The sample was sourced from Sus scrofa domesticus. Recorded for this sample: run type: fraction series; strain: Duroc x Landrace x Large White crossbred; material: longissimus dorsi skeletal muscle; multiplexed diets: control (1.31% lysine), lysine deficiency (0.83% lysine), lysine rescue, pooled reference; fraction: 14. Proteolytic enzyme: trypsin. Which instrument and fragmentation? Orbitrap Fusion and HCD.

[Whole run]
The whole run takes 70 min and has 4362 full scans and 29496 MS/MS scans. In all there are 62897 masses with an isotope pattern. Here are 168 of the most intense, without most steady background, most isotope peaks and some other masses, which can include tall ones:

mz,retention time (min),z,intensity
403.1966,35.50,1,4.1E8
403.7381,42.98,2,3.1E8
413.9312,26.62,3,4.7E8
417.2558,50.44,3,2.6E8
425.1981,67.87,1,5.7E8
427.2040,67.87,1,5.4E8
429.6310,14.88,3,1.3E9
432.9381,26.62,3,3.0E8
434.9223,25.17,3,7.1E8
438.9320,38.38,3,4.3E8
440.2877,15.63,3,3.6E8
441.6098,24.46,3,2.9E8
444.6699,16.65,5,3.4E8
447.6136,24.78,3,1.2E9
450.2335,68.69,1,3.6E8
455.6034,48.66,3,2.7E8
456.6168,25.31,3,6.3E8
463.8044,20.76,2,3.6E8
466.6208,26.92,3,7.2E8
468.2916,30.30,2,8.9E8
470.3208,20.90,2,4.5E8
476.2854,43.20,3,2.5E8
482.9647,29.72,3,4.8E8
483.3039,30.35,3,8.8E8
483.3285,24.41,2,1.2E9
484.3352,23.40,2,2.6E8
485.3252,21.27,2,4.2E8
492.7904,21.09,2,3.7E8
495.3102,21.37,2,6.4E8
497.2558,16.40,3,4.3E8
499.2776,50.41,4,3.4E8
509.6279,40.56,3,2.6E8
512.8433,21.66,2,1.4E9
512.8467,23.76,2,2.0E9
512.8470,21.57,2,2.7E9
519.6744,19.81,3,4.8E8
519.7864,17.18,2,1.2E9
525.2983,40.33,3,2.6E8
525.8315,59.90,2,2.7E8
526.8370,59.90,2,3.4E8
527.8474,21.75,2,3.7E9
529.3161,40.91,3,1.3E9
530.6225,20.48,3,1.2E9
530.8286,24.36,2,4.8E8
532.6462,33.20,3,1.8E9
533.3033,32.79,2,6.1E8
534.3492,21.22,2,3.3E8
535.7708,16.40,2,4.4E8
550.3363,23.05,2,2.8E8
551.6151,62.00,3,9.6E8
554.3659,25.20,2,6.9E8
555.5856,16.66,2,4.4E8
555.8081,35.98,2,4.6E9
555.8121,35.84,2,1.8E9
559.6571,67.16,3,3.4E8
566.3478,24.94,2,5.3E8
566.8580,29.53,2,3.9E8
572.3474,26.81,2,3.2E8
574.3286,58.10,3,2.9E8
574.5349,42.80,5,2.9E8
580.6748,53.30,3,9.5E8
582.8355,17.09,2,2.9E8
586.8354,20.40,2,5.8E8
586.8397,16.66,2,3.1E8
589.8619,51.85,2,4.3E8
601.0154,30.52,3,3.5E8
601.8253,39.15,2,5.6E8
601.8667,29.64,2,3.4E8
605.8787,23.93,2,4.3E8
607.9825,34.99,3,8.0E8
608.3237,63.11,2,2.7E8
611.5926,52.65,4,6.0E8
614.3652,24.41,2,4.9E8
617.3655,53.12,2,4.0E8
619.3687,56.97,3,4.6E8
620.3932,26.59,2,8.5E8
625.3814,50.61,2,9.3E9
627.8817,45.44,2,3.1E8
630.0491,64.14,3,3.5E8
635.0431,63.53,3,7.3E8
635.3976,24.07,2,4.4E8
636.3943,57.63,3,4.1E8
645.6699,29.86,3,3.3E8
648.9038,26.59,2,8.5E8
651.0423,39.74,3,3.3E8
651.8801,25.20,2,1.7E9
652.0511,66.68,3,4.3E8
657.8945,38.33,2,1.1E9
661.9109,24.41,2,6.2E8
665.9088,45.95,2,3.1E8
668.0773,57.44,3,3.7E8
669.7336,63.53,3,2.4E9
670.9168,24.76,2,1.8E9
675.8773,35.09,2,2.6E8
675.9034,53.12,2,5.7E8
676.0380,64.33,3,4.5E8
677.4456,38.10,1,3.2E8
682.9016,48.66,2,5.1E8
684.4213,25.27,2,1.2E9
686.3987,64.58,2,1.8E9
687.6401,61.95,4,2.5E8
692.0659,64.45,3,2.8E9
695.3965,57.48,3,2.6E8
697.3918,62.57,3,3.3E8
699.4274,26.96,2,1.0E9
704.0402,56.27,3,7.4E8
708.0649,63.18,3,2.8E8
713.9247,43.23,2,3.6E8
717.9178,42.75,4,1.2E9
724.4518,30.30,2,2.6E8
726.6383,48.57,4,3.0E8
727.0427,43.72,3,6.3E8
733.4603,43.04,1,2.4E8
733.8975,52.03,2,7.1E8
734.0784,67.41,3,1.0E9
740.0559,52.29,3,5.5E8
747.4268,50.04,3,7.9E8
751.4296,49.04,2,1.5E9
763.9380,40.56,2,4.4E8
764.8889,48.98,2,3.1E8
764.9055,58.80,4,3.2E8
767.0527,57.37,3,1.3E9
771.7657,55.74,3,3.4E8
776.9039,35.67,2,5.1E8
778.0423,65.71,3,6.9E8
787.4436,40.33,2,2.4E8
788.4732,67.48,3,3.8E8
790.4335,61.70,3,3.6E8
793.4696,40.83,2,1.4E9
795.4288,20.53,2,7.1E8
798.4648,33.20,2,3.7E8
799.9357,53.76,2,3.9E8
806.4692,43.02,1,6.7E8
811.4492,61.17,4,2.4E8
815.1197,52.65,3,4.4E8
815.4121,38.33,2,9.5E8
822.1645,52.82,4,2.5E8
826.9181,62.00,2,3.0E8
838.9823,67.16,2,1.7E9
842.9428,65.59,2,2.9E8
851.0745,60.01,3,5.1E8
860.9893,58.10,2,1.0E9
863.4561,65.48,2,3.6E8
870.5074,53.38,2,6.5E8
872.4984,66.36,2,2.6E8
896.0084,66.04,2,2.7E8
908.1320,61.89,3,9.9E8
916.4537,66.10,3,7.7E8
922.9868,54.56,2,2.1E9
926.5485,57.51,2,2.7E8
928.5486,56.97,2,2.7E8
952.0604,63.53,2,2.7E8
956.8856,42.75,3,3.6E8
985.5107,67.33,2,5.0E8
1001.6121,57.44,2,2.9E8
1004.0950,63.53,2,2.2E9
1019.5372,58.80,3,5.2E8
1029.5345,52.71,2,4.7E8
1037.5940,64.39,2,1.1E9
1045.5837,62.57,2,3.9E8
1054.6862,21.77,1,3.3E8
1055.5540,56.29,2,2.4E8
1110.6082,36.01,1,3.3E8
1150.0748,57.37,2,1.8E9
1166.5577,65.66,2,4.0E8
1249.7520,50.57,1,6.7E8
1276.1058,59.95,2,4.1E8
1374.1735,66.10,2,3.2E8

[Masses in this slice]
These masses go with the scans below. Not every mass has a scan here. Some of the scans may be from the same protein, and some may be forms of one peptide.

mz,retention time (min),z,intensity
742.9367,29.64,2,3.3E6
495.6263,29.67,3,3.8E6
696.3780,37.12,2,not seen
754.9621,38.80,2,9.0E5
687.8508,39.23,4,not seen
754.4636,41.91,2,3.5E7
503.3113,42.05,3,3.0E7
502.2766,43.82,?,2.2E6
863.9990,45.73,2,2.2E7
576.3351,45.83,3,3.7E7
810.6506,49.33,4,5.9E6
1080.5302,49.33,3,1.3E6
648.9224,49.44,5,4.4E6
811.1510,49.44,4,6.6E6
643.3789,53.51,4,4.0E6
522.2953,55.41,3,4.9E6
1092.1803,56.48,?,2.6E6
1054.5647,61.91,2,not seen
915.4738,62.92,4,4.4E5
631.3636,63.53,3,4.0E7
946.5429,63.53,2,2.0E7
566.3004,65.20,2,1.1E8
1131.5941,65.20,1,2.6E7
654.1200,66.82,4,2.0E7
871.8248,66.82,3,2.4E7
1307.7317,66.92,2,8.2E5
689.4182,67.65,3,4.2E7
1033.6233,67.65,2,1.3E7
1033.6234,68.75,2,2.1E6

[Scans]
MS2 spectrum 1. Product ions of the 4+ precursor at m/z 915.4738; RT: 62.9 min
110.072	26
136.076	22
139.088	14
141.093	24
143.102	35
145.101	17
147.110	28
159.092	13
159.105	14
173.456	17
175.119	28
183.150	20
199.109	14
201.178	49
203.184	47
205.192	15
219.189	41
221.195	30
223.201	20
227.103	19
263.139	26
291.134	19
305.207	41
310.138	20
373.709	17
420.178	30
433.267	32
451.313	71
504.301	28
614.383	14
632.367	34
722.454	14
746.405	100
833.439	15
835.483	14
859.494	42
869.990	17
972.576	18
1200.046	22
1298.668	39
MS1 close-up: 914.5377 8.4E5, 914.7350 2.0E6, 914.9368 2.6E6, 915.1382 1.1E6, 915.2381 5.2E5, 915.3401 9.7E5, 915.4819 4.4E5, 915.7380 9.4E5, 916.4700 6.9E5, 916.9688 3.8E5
Fragment matches: [(451.313, "y1"), (433.267, "b1"), (835.483, "b5"), (110.072, "immonium H")]
Ranked matches:
1) [+304.2054]-QFAAIHAEAPEFM[+15.9949]EM[+15.9949]SVEQEILVTGIK[+304.2054] [tentative, 60%]
Protein: ATP synthase subunit beta (ATP5F1B, K7GLT8), if the peptide is right

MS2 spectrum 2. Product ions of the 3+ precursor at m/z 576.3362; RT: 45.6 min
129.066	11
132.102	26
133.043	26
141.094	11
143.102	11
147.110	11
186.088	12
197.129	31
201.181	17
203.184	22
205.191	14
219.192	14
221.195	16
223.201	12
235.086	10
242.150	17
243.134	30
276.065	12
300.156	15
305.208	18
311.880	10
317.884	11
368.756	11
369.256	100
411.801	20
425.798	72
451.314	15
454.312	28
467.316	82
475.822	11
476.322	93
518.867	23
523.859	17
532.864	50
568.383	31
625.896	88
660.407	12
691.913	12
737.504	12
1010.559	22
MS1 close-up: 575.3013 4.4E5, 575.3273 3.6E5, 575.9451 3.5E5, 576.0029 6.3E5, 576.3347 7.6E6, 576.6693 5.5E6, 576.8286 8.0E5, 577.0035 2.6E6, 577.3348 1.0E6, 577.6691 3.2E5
Fragment matches: [(132.102, "y1"), (737.504, "b1"), (369.256, "b1(2+)"), (425.798, "b2(2+)"), (476.322, "b3(2+)"), (532.864, "b4(2+)"), (568.383, "b5(2+)"), (625.896, "b6(2+)"), (242.150, "y2-H2O"), (243.134, "y2-NH3"), (300.156, "y3-NH3"), (467.316, "b3-H2O(2+)"), (523.859, "b4-H2O(2+)"), (186.088, "GQ internal"), (133.043, "immonium C(cam)"), (305.208, "cleaved tag")]
Ranked matches:
1) [+304.2054]-K[+304.2054]ITIADC[+57.0215]GQI [confident, 99%]
Protein: Peptidyl-prolyl cis-trans isomerase A (PPIA, P62936)

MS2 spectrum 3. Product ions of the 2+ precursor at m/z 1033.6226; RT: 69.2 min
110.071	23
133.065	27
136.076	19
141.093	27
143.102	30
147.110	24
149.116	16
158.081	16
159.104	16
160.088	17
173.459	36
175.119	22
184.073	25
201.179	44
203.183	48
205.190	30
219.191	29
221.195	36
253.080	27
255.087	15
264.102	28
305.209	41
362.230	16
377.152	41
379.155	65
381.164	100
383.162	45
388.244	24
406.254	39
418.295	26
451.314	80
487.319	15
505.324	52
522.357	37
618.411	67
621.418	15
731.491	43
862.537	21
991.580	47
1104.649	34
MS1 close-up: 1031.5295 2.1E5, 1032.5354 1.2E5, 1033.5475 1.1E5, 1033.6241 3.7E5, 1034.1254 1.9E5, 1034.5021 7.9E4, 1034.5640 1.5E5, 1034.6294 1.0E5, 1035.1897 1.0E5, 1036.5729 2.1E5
Fragment matches: [(451.314, "y1"), (522.357, "y2"), (621.418, "y3"), (406.254, "b1"), (505.324, "b2"), (618.411, "b3"), (731.491, "b4"), (862.537, "b5"), (991.580, "b6"), (1104.649, "b7"), (487.319, "b2-H2O"), (305.209, "cleaved tag")]
Ranked matches:
1) [+304.2054]-TVLIMELINNVAK[+304.2054] [confident, 99%]
Protein: ATP synthase subunit beta (ATP5F1B, K7GLT8)

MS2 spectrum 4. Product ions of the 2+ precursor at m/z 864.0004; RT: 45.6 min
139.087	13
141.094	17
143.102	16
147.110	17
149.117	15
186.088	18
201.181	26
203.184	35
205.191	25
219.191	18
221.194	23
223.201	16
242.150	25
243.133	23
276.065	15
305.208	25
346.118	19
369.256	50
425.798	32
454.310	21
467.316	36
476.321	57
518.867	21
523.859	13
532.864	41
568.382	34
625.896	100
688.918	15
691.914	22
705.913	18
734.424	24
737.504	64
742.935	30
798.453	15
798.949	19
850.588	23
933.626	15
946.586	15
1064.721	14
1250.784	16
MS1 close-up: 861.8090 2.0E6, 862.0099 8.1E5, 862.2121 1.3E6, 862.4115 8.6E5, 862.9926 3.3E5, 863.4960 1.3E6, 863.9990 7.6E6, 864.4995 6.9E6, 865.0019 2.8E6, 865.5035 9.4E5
Same neutral mass as scan 2, in a different charge state and at about the same time. Recurring here: scan 2's b1, b5(2+) and b6(2+).
Fragment matches: [(737.504, "b1"), (850.588, "b2"), (1064.721, "b4"), (568.382, "b5(2+)"), (1250.784, "b6"), (625.896, "b6(2+)"), (705.913, "b7(2+)"), (734.424, "b8(2+)"), (798.453, "b9(2+)"), (242.150, "y2-H2O"), (243.133, "y2-NH3"), (933.626, "b3-H2O"), (346.118, "C[+57.0215]GQ internal"), (798.949, "b9(2+)+i")]
Ranked matches:
1) [+304.2054]-K[+304.2054]ITIADC[+57.0215]GQI [confident, 99%]
Protein: Peptidyl-prolyl cis-trans isomerase A (PPIA, P62936)

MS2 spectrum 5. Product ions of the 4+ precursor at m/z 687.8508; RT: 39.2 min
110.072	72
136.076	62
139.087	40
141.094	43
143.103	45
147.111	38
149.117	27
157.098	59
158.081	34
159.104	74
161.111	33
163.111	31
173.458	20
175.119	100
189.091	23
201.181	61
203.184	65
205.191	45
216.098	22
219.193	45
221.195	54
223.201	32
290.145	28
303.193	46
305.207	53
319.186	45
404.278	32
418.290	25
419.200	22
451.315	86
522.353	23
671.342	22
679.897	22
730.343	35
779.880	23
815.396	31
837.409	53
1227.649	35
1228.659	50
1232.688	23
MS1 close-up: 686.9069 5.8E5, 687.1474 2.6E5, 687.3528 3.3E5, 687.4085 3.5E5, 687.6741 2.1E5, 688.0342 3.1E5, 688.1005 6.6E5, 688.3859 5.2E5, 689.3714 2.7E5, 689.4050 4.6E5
Fragment matches: [(451.315, "y1"), (522.353, "y2"), (730.343, "b11(2+)"), (779.880, "b12(2+)"), (815.396, "b13(2+)"), (110.072, "immonium H"), (136.076, "immonium Y")]
Ranked matches:
1) [+304.2054]-SEASAFSNSHHVAYFEASAK[+304.2054] [fairly confident, 90%]
Protein: RAS related (RRAS, A0A8D0Q972)

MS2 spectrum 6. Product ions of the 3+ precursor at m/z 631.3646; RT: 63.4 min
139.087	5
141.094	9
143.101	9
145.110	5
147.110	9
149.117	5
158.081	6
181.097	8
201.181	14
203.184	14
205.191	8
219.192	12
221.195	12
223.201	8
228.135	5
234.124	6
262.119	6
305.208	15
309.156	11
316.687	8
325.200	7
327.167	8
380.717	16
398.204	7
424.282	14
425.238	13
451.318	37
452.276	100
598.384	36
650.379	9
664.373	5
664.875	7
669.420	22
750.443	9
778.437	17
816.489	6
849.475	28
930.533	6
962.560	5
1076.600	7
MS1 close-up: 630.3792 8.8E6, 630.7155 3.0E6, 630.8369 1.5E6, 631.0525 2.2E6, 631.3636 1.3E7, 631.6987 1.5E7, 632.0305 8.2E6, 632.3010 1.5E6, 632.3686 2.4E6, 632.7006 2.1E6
Fragment matches: [(451.318, "y1"), (598.384, "y2"), (669.420, "y3"), (816.489, "y4"), (930.533, "y5"), (452.276, "b1"), (650.379, "b3"), (778.437, "b4"), (849.475, "b5"), (962.560, "b6"), (1076.600, "b7"), (424.282, "a1"), (750.443, "a4"), (228.135, "LN internal"), (234.124, "NF-CO internal"), (262.119, "NF internal"), (309.156, "PTQ-H2O internal"), (327.167, "PTQ internal"), (398.204, "PTQA internal")]
Ranked matches:
1) [+304.2054]-FPTQALNFAFK[+304.2054] [confident, 99%]
Protein: ADP/ATP translocase (SLC25A4, A0A4X1VRN7)

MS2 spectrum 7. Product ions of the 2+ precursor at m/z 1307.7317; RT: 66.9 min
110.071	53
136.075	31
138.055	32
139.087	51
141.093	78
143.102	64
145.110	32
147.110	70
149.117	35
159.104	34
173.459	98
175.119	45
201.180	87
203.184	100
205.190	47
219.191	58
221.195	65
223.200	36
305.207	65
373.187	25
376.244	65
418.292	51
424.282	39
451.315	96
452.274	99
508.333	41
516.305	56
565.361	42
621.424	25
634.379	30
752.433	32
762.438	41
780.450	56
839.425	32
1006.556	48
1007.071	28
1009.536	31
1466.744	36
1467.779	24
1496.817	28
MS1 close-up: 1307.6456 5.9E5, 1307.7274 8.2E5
Fragment matches: [(451.315, "y1"), (508.333, "y2"), (621.424, "y3"), (452.274, "b1"), (565.361, "b2"), (780.450, "b4"), (634.379, "b3-H2O"), (762.438, "b4-H2O"), (1006.556, "b6-H2O"), (424.282, "a1"), (373.187, "QPF internal"), (110.071, "immonium H")]
Ranked matches:
1) [+304.2054]-FLSQPFQVAEVFTGHLGK[+304.2054] isolated at M+1 [fairly confident, 90%]
Protein: ATP synthase subunit beta (ATP5F1B, K7GLT8)

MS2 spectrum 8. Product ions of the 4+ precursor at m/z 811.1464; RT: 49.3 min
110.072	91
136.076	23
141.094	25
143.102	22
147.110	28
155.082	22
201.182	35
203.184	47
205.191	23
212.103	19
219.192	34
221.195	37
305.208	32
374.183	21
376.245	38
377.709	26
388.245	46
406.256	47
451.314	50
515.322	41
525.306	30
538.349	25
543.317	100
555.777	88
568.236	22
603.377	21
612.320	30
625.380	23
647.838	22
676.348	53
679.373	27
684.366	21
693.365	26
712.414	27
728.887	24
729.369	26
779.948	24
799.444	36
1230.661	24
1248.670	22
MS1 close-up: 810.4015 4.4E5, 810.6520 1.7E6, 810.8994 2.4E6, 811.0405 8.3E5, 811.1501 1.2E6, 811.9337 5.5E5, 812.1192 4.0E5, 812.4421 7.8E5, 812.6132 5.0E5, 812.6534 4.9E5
Fragment matches: [(451.314, "y1"), (538.349, "y2"), (625.380, "y3"), (712.414, "y4"), (799.444, "y5"), (406.256, "b1"), (543.317, "b2"), (377.709, "b5(2+)"), (555.777, "b9(2+)"), (612.320, "b10(2+)"), (647.838, "b11(2+)"), (676.348, "b12(2+)"), (525.306, "b2-H2O"), (679.373, "b4-H2O"), (515.322, "a2"), (155.082, "PG internal"), (212.103, "PGG internal"), (110.072, "immonium H"), (136.076, "immonium Y")]
Ranked matches:
1) [+304.2054]-THPGGPGSDLAGFFHPDGPEYSSSSK[+304.2054] isolated at M+2 [confident, 99%]
Protein: Fibrinogen alpha chain (A0A8D1JIP8)

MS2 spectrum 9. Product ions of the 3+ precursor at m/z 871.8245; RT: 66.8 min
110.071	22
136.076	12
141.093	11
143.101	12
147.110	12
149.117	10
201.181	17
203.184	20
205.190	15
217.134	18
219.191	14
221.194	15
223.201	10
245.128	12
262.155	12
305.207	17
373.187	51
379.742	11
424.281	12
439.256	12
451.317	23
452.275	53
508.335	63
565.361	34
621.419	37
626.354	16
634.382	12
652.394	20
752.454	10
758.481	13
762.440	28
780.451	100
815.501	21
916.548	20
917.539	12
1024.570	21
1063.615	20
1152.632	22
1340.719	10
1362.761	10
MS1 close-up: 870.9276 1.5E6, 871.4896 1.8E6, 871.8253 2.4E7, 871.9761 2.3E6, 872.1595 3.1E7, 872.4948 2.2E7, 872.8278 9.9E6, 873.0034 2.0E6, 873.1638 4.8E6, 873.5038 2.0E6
Fragment matches: [(451.317, "y1"), (508.335, "y2"), (621.419, "y3"), (758.481, "y4"), (379.742, "y4(2+)"), (815.501, "y5"), (916.548, "y6"), (1063.615, "y7"), (1362.761, "y10"), (452.275, "b1"), (565.361, "b2"), (652.394, "b3"), (780.451, "b4"), (1024.570, "b6"), (1152.632, "b7"), (634.382, "b3-H2O"), (762.440, "b4-H2O"), (424.281, "a1"), (752.454, "a4"), (217.134, "PF-CO internal"), (245.128, "PF internal"), (373.187, "QPF internal"), (110.071, "immonium H")]
Ranked matches:
1) [+304.2054]-FLSQPFQVAEVFTGHLGK[+304.2054] [confident, 99%]
Protein: ATP synthase subunit beta (ATP5F1B, K7GLT8)

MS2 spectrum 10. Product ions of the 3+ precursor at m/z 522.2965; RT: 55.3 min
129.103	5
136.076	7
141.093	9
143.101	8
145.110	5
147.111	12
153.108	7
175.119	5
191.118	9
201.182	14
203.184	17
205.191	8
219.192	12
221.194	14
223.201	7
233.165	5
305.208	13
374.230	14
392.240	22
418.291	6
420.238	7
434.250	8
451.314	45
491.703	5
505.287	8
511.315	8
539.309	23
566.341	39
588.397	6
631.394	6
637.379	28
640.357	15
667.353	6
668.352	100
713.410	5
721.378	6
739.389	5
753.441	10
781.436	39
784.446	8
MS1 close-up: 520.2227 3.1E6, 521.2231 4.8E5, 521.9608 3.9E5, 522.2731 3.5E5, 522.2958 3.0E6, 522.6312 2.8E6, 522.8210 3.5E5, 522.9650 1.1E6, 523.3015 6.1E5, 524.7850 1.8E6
Fragment matches: [(451.314, "y1"), (566.341, "y2"), (637.379, "y3"), (784.446, "y4"), (392.240, "b1"), (539.309, "b2"), (668.352, "b3"), (781.436, "b4"), (511.315, "a2"), (640.357, "a3"), (753.441, "a4")]
Ranked matches:
1) [+304.2054]-SFELFADK[+304.2054] [confident, 99%]
Protein: Peptidyl-prolyl cis-trans isomerase A (PPIA, P62936)

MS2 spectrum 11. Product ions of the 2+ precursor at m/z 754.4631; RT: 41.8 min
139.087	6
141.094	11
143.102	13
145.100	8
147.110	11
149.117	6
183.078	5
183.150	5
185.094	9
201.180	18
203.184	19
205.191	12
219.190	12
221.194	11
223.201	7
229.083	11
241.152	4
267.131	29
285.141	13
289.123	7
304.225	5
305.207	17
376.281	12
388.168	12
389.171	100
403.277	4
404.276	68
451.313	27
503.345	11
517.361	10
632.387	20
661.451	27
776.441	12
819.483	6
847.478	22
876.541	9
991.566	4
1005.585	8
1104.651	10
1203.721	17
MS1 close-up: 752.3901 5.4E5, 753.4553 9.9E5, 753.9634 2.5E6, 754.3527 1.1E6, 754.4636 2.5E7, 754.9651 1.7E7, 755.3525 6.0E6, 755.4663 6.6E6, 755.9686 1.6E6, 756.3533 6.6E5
Fragment matches: [(451.313, "y1"), (661.451, "y3"), (876.541, "y6"), (991.566, "y7"), (1104.651, "y8"), (404.276, "b1"), (517.361, "b2"), (632.387, "b3"), (776.441, "b5"), (847.478, "b6"), (376.281, "a1"), (819.483, "a6")]
Ranked matches:
1) [+304.2054]-VLDSGAPIK[+304.2054] [confident, 99%]
Protein: ATP synthase subunit beta (ATP5F1B, K7GLT8)

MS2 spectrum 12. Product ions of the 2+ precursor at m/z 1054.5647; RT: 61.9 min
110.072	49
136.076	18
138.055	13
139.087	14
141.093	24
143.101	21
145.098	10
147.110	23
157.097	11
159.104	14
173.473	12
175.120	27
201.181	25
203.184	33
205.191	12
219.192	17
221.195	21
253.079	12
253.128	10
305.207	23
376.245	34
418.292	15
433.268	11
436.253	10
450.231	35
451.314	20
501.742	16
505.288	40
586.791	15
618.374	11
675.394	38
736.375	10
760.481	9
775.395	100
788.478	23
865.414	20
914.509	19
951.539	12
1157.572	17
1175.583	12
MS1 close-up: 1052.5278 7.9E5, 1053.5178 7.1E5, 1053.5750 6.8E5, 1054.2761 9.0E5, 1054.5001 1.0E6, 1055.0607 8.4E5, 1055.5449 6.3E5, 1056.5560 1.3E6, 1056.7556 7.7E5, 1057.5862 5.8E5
Fragment matches: [(175.120, "y1"), (450.231, "y4"), (775.395, "y7"), (1157.572, "y11"), (376.245, "b1"), (505.288, "b2"), (618.374, "b3"), (675.394, "b4"), (788.478, "b5"), (951.539, "b6"), (760.481, "a5"), (136.076, "immonium Y")]
Ranked matches:
1) [+304.2054]-AELGIYPAVDPLDSTSR [confident, 99%]
Protein: ATP synthase subunit beta (ATP5F1B, K7GLT8)

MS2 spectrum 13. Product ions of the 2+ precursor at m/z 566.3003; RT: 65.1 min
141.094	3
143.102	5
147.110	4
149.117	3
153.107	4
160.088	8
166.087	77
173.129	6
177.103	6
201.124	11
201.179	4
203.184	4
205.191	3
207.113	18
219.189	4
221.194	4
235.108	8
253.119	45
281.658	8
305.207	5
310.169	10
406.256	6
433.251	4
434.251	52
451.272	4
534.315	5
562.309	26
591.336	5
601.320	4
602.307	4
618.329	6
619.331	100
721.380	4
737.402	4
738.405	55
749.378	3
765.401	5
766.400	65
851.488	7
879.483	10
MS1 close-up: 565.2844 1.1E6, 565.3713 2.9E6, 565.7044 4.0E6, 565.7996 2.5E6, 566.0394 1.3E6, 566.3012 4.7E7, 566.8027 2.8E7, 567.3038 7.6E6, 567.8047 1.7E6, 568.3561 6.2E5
Fragment matches: [(166.087, "y1"), (253.119, "y2"), (434.251, "b1"), (562.309, "b2"), (619.331, "b3"), (766.400, "b4"), (879.483, "b5"), (235.108, "y2-H2O"), (601.320, "b3-H2O"), (602.307, "b3-NH3"), (749.378, "b4-NH3"), (406.256, "a1"), (534.315, "a2"), (591.336, "a3"), (738.405, "a4"), (851.488, "a5"), (173.129, "LS-CO internal"), (201.124, "LS internal")]
Ranked matches:
1) [+304.2054]-EQGFLSF [confident, 99%]
Protein: ADP/ATP translocase (SLC25A4, A0A4X1VRN7)

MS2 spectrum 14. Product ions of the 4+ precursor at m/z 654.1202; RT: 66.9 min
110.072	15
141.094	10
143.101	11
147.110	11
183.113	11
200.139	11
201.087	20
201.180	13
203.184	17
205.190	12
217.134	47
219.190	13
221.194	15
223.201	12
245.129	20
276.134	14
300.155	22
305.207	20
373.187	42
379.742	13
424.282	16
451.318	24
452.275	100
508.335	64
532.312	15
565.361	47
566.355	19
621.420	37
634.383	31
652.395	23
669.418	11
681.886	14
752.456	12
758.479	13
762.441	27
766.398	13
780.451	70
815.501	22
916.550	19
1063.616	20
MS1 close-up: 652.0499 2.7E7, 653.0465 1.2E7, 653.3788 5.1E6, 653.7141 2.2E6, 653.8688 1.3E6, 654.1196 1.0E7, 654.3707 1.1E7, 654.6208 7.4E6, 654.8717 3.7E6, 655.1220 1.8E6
Same neutral mass as scan 9, at another charge and at about the same time. The peaks in common include scan 9's y1, y2, y3, y4, y4(2+), y5, y6 and y7.
Fragment matches: [(451.318, "y1"), (508.335, "y2"), (621.420, "y3"), (758.479, "y4"), (379.742, "y4(2+)"), (815.501, "y5"), (916.550, "y6"), (1063.616, "y7"), (532.312, "y7(2+)"), (681.886, "y10(2+)"), (452.275, "b1"), (565.361, "b2"), (652.395, "b3"), (780.451, "b4"), (634.383, "b3-H2O"), (762.441, "b4-H2O"), (424.282, "a1"), (752.456, "a4"), (201.087, "AE internal"), (217.134, "PF-CO internal"), (245.129, "PF internal"), (276.134, "FQ internal"), (300.155, "VAE internal"), (373.187, "QPF internal"), (110.072, "immonium H")]
Ranked matches:
1) [+304.2054]-FLSQPFQVAEVFTGHLGK[+304.2054] [confident, 99%]
Protein: ATP synthase subunit beta (ATP5F1B, K7GLT8)

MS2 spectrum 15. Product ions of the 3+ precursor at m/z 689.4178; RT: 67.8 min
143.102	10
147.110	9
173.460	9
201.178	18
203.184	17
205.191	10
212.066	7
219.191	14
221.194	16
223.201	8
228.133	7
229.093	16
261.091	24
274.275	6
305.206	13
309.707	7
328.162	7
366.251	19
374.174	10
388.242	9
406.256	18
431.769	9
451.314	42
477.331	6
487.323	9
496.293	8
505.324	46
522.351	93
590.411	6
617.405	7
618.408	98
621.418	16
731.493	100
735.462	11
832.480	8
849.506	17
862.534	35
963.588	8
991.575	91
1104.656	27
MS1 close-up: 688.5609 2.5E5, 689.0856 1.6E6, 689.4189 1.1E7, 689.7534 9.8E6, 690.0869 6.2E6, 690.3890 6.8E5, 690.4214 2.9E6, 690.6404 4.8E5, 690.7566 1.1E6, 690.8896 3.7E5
Same neutral mass as scan 3, at another charge. Shared peaks include scan 3's b3, b4, b5, b6, b7, y1, y2 and y3.
Fragment matches: [(451.314, "y1"), (522.351, "y2"), (621.418, "y3"), (735.462, "y4"), (849.506, "y5"), (406.256, "b1"), (505.324, "b2"), (618.408, "b3"), (731.493, "b4"), (862.534, "b5"), (991.575, "b6"), (1104.656, "b7"), (832.480, "y5-NH3"), (477.331, "a2"), (590.411, "a3"), (228.133, "IN internal"), (229.093, "NN internal"), (261.091, "ME internal"), (328.162, "NNV internal"), (374.174, "IME internal")]
Ranked matches:
1) [+304.2054]-TVLIMELINNVAK[+304.2054] [confident, 99%]
Protein: ATP synthase subunit beta (ATP5F1B, K7GLT8)

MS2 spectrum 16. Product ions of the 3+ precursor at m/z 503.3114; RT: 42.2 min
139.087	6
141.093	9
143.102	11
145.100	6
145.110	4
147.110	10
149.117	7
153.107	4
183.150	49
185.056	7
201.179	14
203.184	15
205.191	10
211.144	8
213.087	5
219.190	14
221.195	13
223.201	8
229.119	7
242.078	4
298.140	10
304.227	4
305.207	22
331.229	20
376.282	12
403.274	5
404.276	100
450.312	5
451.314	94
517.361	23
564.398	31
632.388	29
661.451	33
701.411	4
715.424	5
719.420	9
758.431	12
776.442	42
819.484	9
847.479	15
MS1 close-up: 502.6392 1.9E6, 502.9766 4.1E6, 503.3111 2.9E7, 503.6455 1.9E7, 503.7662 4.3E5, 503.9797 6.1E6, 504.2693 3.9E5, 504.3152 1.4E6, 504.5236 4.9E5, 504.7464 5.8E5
Same neutral mass as scan 11, in a different charge state and at about the same time. Recurring here: that scan's b1, b2, b3, b5, b6, y1 and y3.
Fragment matches: [(451.314, "y1"), (564.398, "y2"), (661.451, "y3"), (331.229, "y3(2+)"), (404.276, "b1"), (517.361, "b2"), (632.388, "b3"), (719.420, "b4"), (776.442, "b5"), (847.479, "b6"), (701.411, "b4-H2O"), (758.431, "b5-H2O"), (376.282, "a1"), (819.484, "a6"), (183.150, "PI-CO internal"), (211.144, "PI internal"), (229.119, "LD internal")]
Ranked matches:
1) [+304.2054]-VLDSGAPIK[+304.2054] [confident, 99%]
Protein: ATP synthase subunit beta (ATP5F1B, K7GLT8)

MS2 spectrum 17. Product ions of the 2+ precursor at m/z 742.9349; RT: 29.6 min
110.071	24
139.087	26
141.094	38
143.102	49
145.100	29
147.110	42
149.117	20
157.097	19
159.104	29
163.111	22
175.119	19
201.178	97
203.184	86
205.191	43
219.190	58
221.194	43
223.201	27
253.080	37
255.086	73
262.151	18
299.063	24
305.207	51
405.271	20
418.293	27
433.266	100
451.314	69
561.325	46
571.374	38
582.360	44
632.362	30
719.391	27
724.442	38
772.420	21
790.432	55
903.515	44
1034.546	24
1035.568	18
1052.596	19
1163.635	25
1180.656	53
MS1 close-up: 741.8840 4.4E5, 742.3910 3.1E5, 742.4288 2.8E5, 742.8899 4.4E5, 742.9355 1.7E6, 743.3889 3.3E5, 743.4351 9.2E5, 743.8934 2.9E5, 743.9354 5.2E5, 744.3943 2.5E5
Fragment matches: [(451.314, "y1"), (582.360, "y2"), (1052.596, "y7"), (433.266, "b1"), (561.325, "b2"), (632.362, "b3"), (719.391, "b4"), (790.432, "b5"), (903.515, "b6"), (1034.546, "b7"), (1035.568, "y7-NH3"), (772.420, "b5-H2O"), (405.271, "a1"), (305.207, "cleaved tag")]
Ranked matches:
1) [+304.2054]-QQASAIMK[+304.2054] [confident, 99%]
Protein: Myozenin 2 (A0A4X1V397)

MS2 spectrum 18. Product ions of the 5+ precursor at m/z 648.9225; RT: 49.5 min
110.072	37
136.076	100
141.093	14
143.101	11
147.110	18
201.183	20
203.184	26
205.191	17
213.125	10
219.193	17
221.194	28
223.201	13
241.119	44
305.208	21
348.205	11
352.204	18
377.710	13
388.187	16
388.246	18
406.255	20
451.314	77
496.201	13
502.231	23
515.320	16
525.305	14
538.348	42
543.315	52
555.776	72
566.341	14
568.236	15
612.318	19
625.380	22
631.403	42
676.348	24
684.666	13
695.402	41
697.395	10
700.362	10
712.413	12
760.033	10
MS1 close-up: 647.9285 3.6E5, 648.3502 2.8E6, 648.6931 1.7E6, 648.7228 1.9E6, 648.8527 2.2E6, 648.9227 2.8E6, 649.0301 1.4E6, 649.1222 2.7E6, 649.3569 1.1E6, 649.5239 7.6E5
Fragment matches: [(451.314, "y1"), (538.348, "y2"), (625.380, "y3"), (712.413, "y4"), (406.255, "b1"), (543.315, "b2"), (697.395, "b4"), (377.710, "b5(2+)"), (555.776, "b9(2+)"), (612.318, "b10(2+)"), (676.348, "b12(2+)"), (684.666, "b18(3+)"), (760.033, "b20(3+)"), (525.305, "b2-H2O"), (515.320, "a2"), (496.201, "PDGPE internal"), (110.072, "immonium H"), (136.076, "immonium Y")]
Ranked matches:
1) [+304.2054]-THPGGPGSDLAGFFHPDGPEYSSSSK[+304.2054] isolated at M+1 [confident, 99%]
Protein: Fibrinogen alpha chain (A0A8D1JIP8)

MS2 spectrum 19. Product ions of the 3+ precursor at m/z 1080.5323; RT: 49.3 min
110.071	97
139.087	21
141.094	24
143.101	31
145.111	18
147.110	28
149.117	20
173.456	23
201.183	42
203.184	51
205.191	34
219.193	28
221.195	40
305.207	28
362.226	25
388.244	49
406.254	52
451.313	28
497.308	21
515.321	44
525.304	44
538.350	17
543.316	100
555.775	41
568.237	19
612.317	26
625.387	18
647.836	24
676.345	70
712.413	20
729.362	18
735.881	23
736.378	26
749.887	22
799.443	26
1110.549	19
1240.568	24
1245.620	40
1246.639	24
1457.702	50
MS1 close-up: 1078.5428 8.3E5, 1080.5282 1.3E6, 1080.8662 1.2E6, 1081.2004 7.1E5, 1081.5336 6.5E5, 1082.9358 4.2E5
Fragment matches: [(451.313, "y1"), (538.350, "y2"), (625.387, "y3"), (712.413, "y4"), (799.443, "y5"), (1245.620, "y9"), (1457.702, "y11"), (729.362, "y11(2+)"), (406.254, "b1"), (543.316, "b2"), (1110.549, "b9"), (555.775, "b9(2+)"), (612.317, "b10(2+)"), (647.836, "b11(2+)"), (676.345, "b12(2+)"), (749.887, "b13(2+)"), (525.304, "b2-H2O"), (515.321, "a2"), (110.071, "immonium H")]
Ranked matches:
1) [+304.2054]-THPGGPGSDLAGFFHPDGPEYSSSSK[+304.2054] [confident, 99%]
Protein: Fibrinogen alpha chain (A0A8D1JIP8)

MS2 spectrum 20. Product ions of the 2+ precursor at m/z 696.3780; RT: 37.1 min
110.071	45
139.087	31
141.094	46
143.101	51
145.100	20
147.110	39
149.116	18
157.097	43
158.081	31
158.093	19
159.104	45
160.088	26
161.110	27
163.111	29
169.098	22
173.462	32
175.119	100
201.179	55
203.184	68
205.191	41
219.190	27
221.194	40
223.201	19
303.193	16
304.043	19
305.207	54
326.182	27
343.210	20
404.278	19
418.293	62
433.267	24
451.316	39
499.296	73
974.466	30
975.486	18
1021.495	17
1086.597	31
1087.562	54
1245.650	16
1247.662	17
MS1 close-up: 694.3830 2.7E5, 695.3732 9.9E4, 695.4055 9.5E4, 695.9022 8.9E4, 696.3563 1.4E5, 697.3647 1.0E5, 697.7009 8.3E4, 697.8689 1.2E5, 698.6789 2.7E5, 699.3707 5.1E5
Fragment matches: [(175.119, "y1"), (343.210, "y3"), (499.296, "y5"), (974.466, "y9"), (418.293, "b1"), (158.093, "y1-NH3"), (326.182, "y3-NH3")]
Ranked matches:
1) [+304.2054]-IC[+57.0215]TVDGVPAR [fairly confident, 90%]
Protein: RAS related (RRAS, A0A8D0Q972)

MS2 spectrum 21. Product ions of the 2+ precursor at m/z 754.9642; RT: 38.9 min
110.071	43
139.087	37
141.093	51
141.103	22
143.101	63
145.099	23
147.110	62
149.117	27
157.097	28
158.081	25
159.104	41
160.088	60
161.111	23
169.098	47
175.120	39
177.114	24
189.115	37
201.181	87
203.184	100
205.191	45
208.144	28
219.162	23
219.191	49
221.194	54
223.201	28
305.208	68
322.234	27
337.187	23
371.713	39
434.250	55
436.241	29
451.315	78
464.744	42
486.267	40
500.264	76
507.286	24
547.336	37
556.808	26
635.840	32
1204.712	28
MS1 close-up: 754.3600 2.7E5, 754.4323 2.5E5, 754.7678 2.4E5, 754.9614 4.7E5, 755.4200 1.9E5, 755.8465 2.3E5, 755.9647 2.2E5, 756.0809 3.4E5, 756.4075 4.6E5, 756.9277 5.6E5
Fragment matches: [(451.315, "y1"), (434.250, "b1"), (547.336, "b2")]
Ranked matches:
1) [+304.2054]-EIINRQK[+304.2054] [doubtful, 25%]
2) [+304.2054]-ELINNVAK[+304.2054] [doubtful, 15%]
Different peptides fit this precursor.

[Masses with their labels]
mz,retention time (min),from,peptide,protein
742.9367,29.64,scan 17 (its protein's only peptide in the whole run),[+304.2054]-QQASAIMK[+304.2054],Myozenin 2 (A0A4X1V397) (rests on one peptide)
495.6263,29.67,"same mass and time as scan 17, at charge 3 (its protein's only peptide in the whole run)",[+304.2054]-QQASAIMK[+304.2054],Myozenin 2 (A0A4X1V397) (rests on one peptide)
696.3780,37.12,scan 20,[+304.2054]-IC[+57.0215]TVDGVPAR,RRAS
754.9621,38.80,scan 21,[+304.2054]-EIINRQK[+304.2054] (only a guess),-
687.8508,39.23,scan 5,[+304.2054]-SEASAFSNSHHVAYFEASAK[+304.2054],RRAS
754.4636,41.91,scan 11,[+304.2054]-VLDSGAPIK[+304.2054],ATP5F1B
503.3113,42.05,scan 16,[+304.2054]-VLDSGAPIK[+304.2054],ATP5F1B
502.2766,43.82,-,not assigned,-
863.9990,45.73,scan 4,[+304.2054]-K[+304.2054]ITIADC[+57.0215]GQI,PPIA
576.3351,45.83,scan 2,[+304.2054]-K[+304.2054]ITIADC[+57.0215]GQI,PPIA
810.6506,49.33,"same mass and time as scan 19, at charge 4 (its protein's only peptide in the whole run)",[+304.2054]-THPGGPGSDLAGFFHPDGPEYSSSSK[+304.2054],Fibrinogen alpha chain (A0A8D1JIP8) (rests on one peptide)
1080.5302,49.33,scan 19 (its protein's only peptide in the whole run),[+304.2054]-THPGGPGSDLAGFFHPDGPEYSSSSK[+304.2054],Fibrinogen alpha chain (A0A8D1JIP8) (rests on one peptide)
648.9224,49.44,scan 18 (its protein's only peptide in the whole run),[+304.2054]-THPGGPGSDLAGFFHPDGPEYSSSSK[+304.2054] isolated at M+1,Fibrinogen alpha chain (A0A8D1JIP8) (rests on one peptide)
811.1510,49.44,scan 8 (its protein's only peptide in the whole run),[+304.2054]-THPGGPGSDLAGFFHPDGPEYSSSSK[+304.2054] isolated at M+2,Fibrinogen alpha chain (A0A8D1JIP8) (rests on one peptide)
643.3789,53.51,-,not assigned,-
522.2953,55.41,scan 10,[+304.2054]-SFELFADK[+304.2054],PPIA
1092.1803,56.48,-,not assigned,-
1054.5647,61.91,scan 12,[+304.2054]-AELGIYPAVDPLDSTSR,ATP5F1B
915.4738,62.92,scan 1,[+304.2054]-QFAAIHAEAPEFM[+15.9949]EM[+15.9949]SVEQEILVTGIK[+304.2054] (uncertain),"ATP5F1B, if the peptide is right"
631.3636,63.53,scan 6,[+304.2054]-FPTQALNFAFK[+304.2054],SLC25A4
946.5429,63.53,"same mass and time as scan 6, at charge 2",[+304.2054]-FPTQALNFAFK[+304.2054],SLC25A4
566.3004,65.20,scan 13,[+304.2054]-EQGFLSF,SLC25A4
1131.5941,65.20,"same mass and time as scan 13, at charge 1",[+304.2054]-EQGFLSF,SLC25A4
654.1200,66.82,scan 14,[+304.2054]-FLSQPFQVAEVFTGHLGK[+304.2054],ATP5F1B
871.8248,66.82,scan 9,[+304.2054]-FLSQPFQVAEVFTGHLGK[+304.2054],ATP5F1B
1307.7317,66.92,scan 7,[+304.2054]-FLSQPFQVAEVFTGHLGK[+304.2054] isolated at M+1,ATP5F1B
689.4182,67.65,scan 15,[+304.2054]-TVLIMELINNVAK[+304.2054],ATP5F1B
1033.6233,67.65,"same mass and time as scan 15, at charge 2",[+304.2054]-TVLIMELINNVAK[+304.2054],ATP5F1B
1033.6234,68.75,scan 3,[+304.2054]-TVLIMELINNVAK[+304.2054],ATP5F1B

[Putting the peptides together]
- Scans 2, 4 and 10: 2 peptides of Peptidyl-prolyl cis-trans isomerase A (PPIA, P62936). These scans cover residues 21-28 and 155-164 of its 164 residues.
- Scans 3, 7, 9, 11, 12, 14, 15 and 16: 4 peptides of ATP synthase subunit beta (ATP5F1B, K7GLT8). These scans cover residues 167-175, 255-267, 432-448 and 505-522 of its 570 residues. Scan 1 may belong here too.
- Scans 5 and 20: 2 peptides of RAS related (RRAS, A0A8D0Q972). These scans cover residues 69-78 and 155-174 of its 218 residues.
- Scans 6 and 13: 2 peptides of ADP/ATP translocase (SLC25A4, A0A4X1VRN7). These scans cover residues 64-70 and 82-92 of its 298 residues.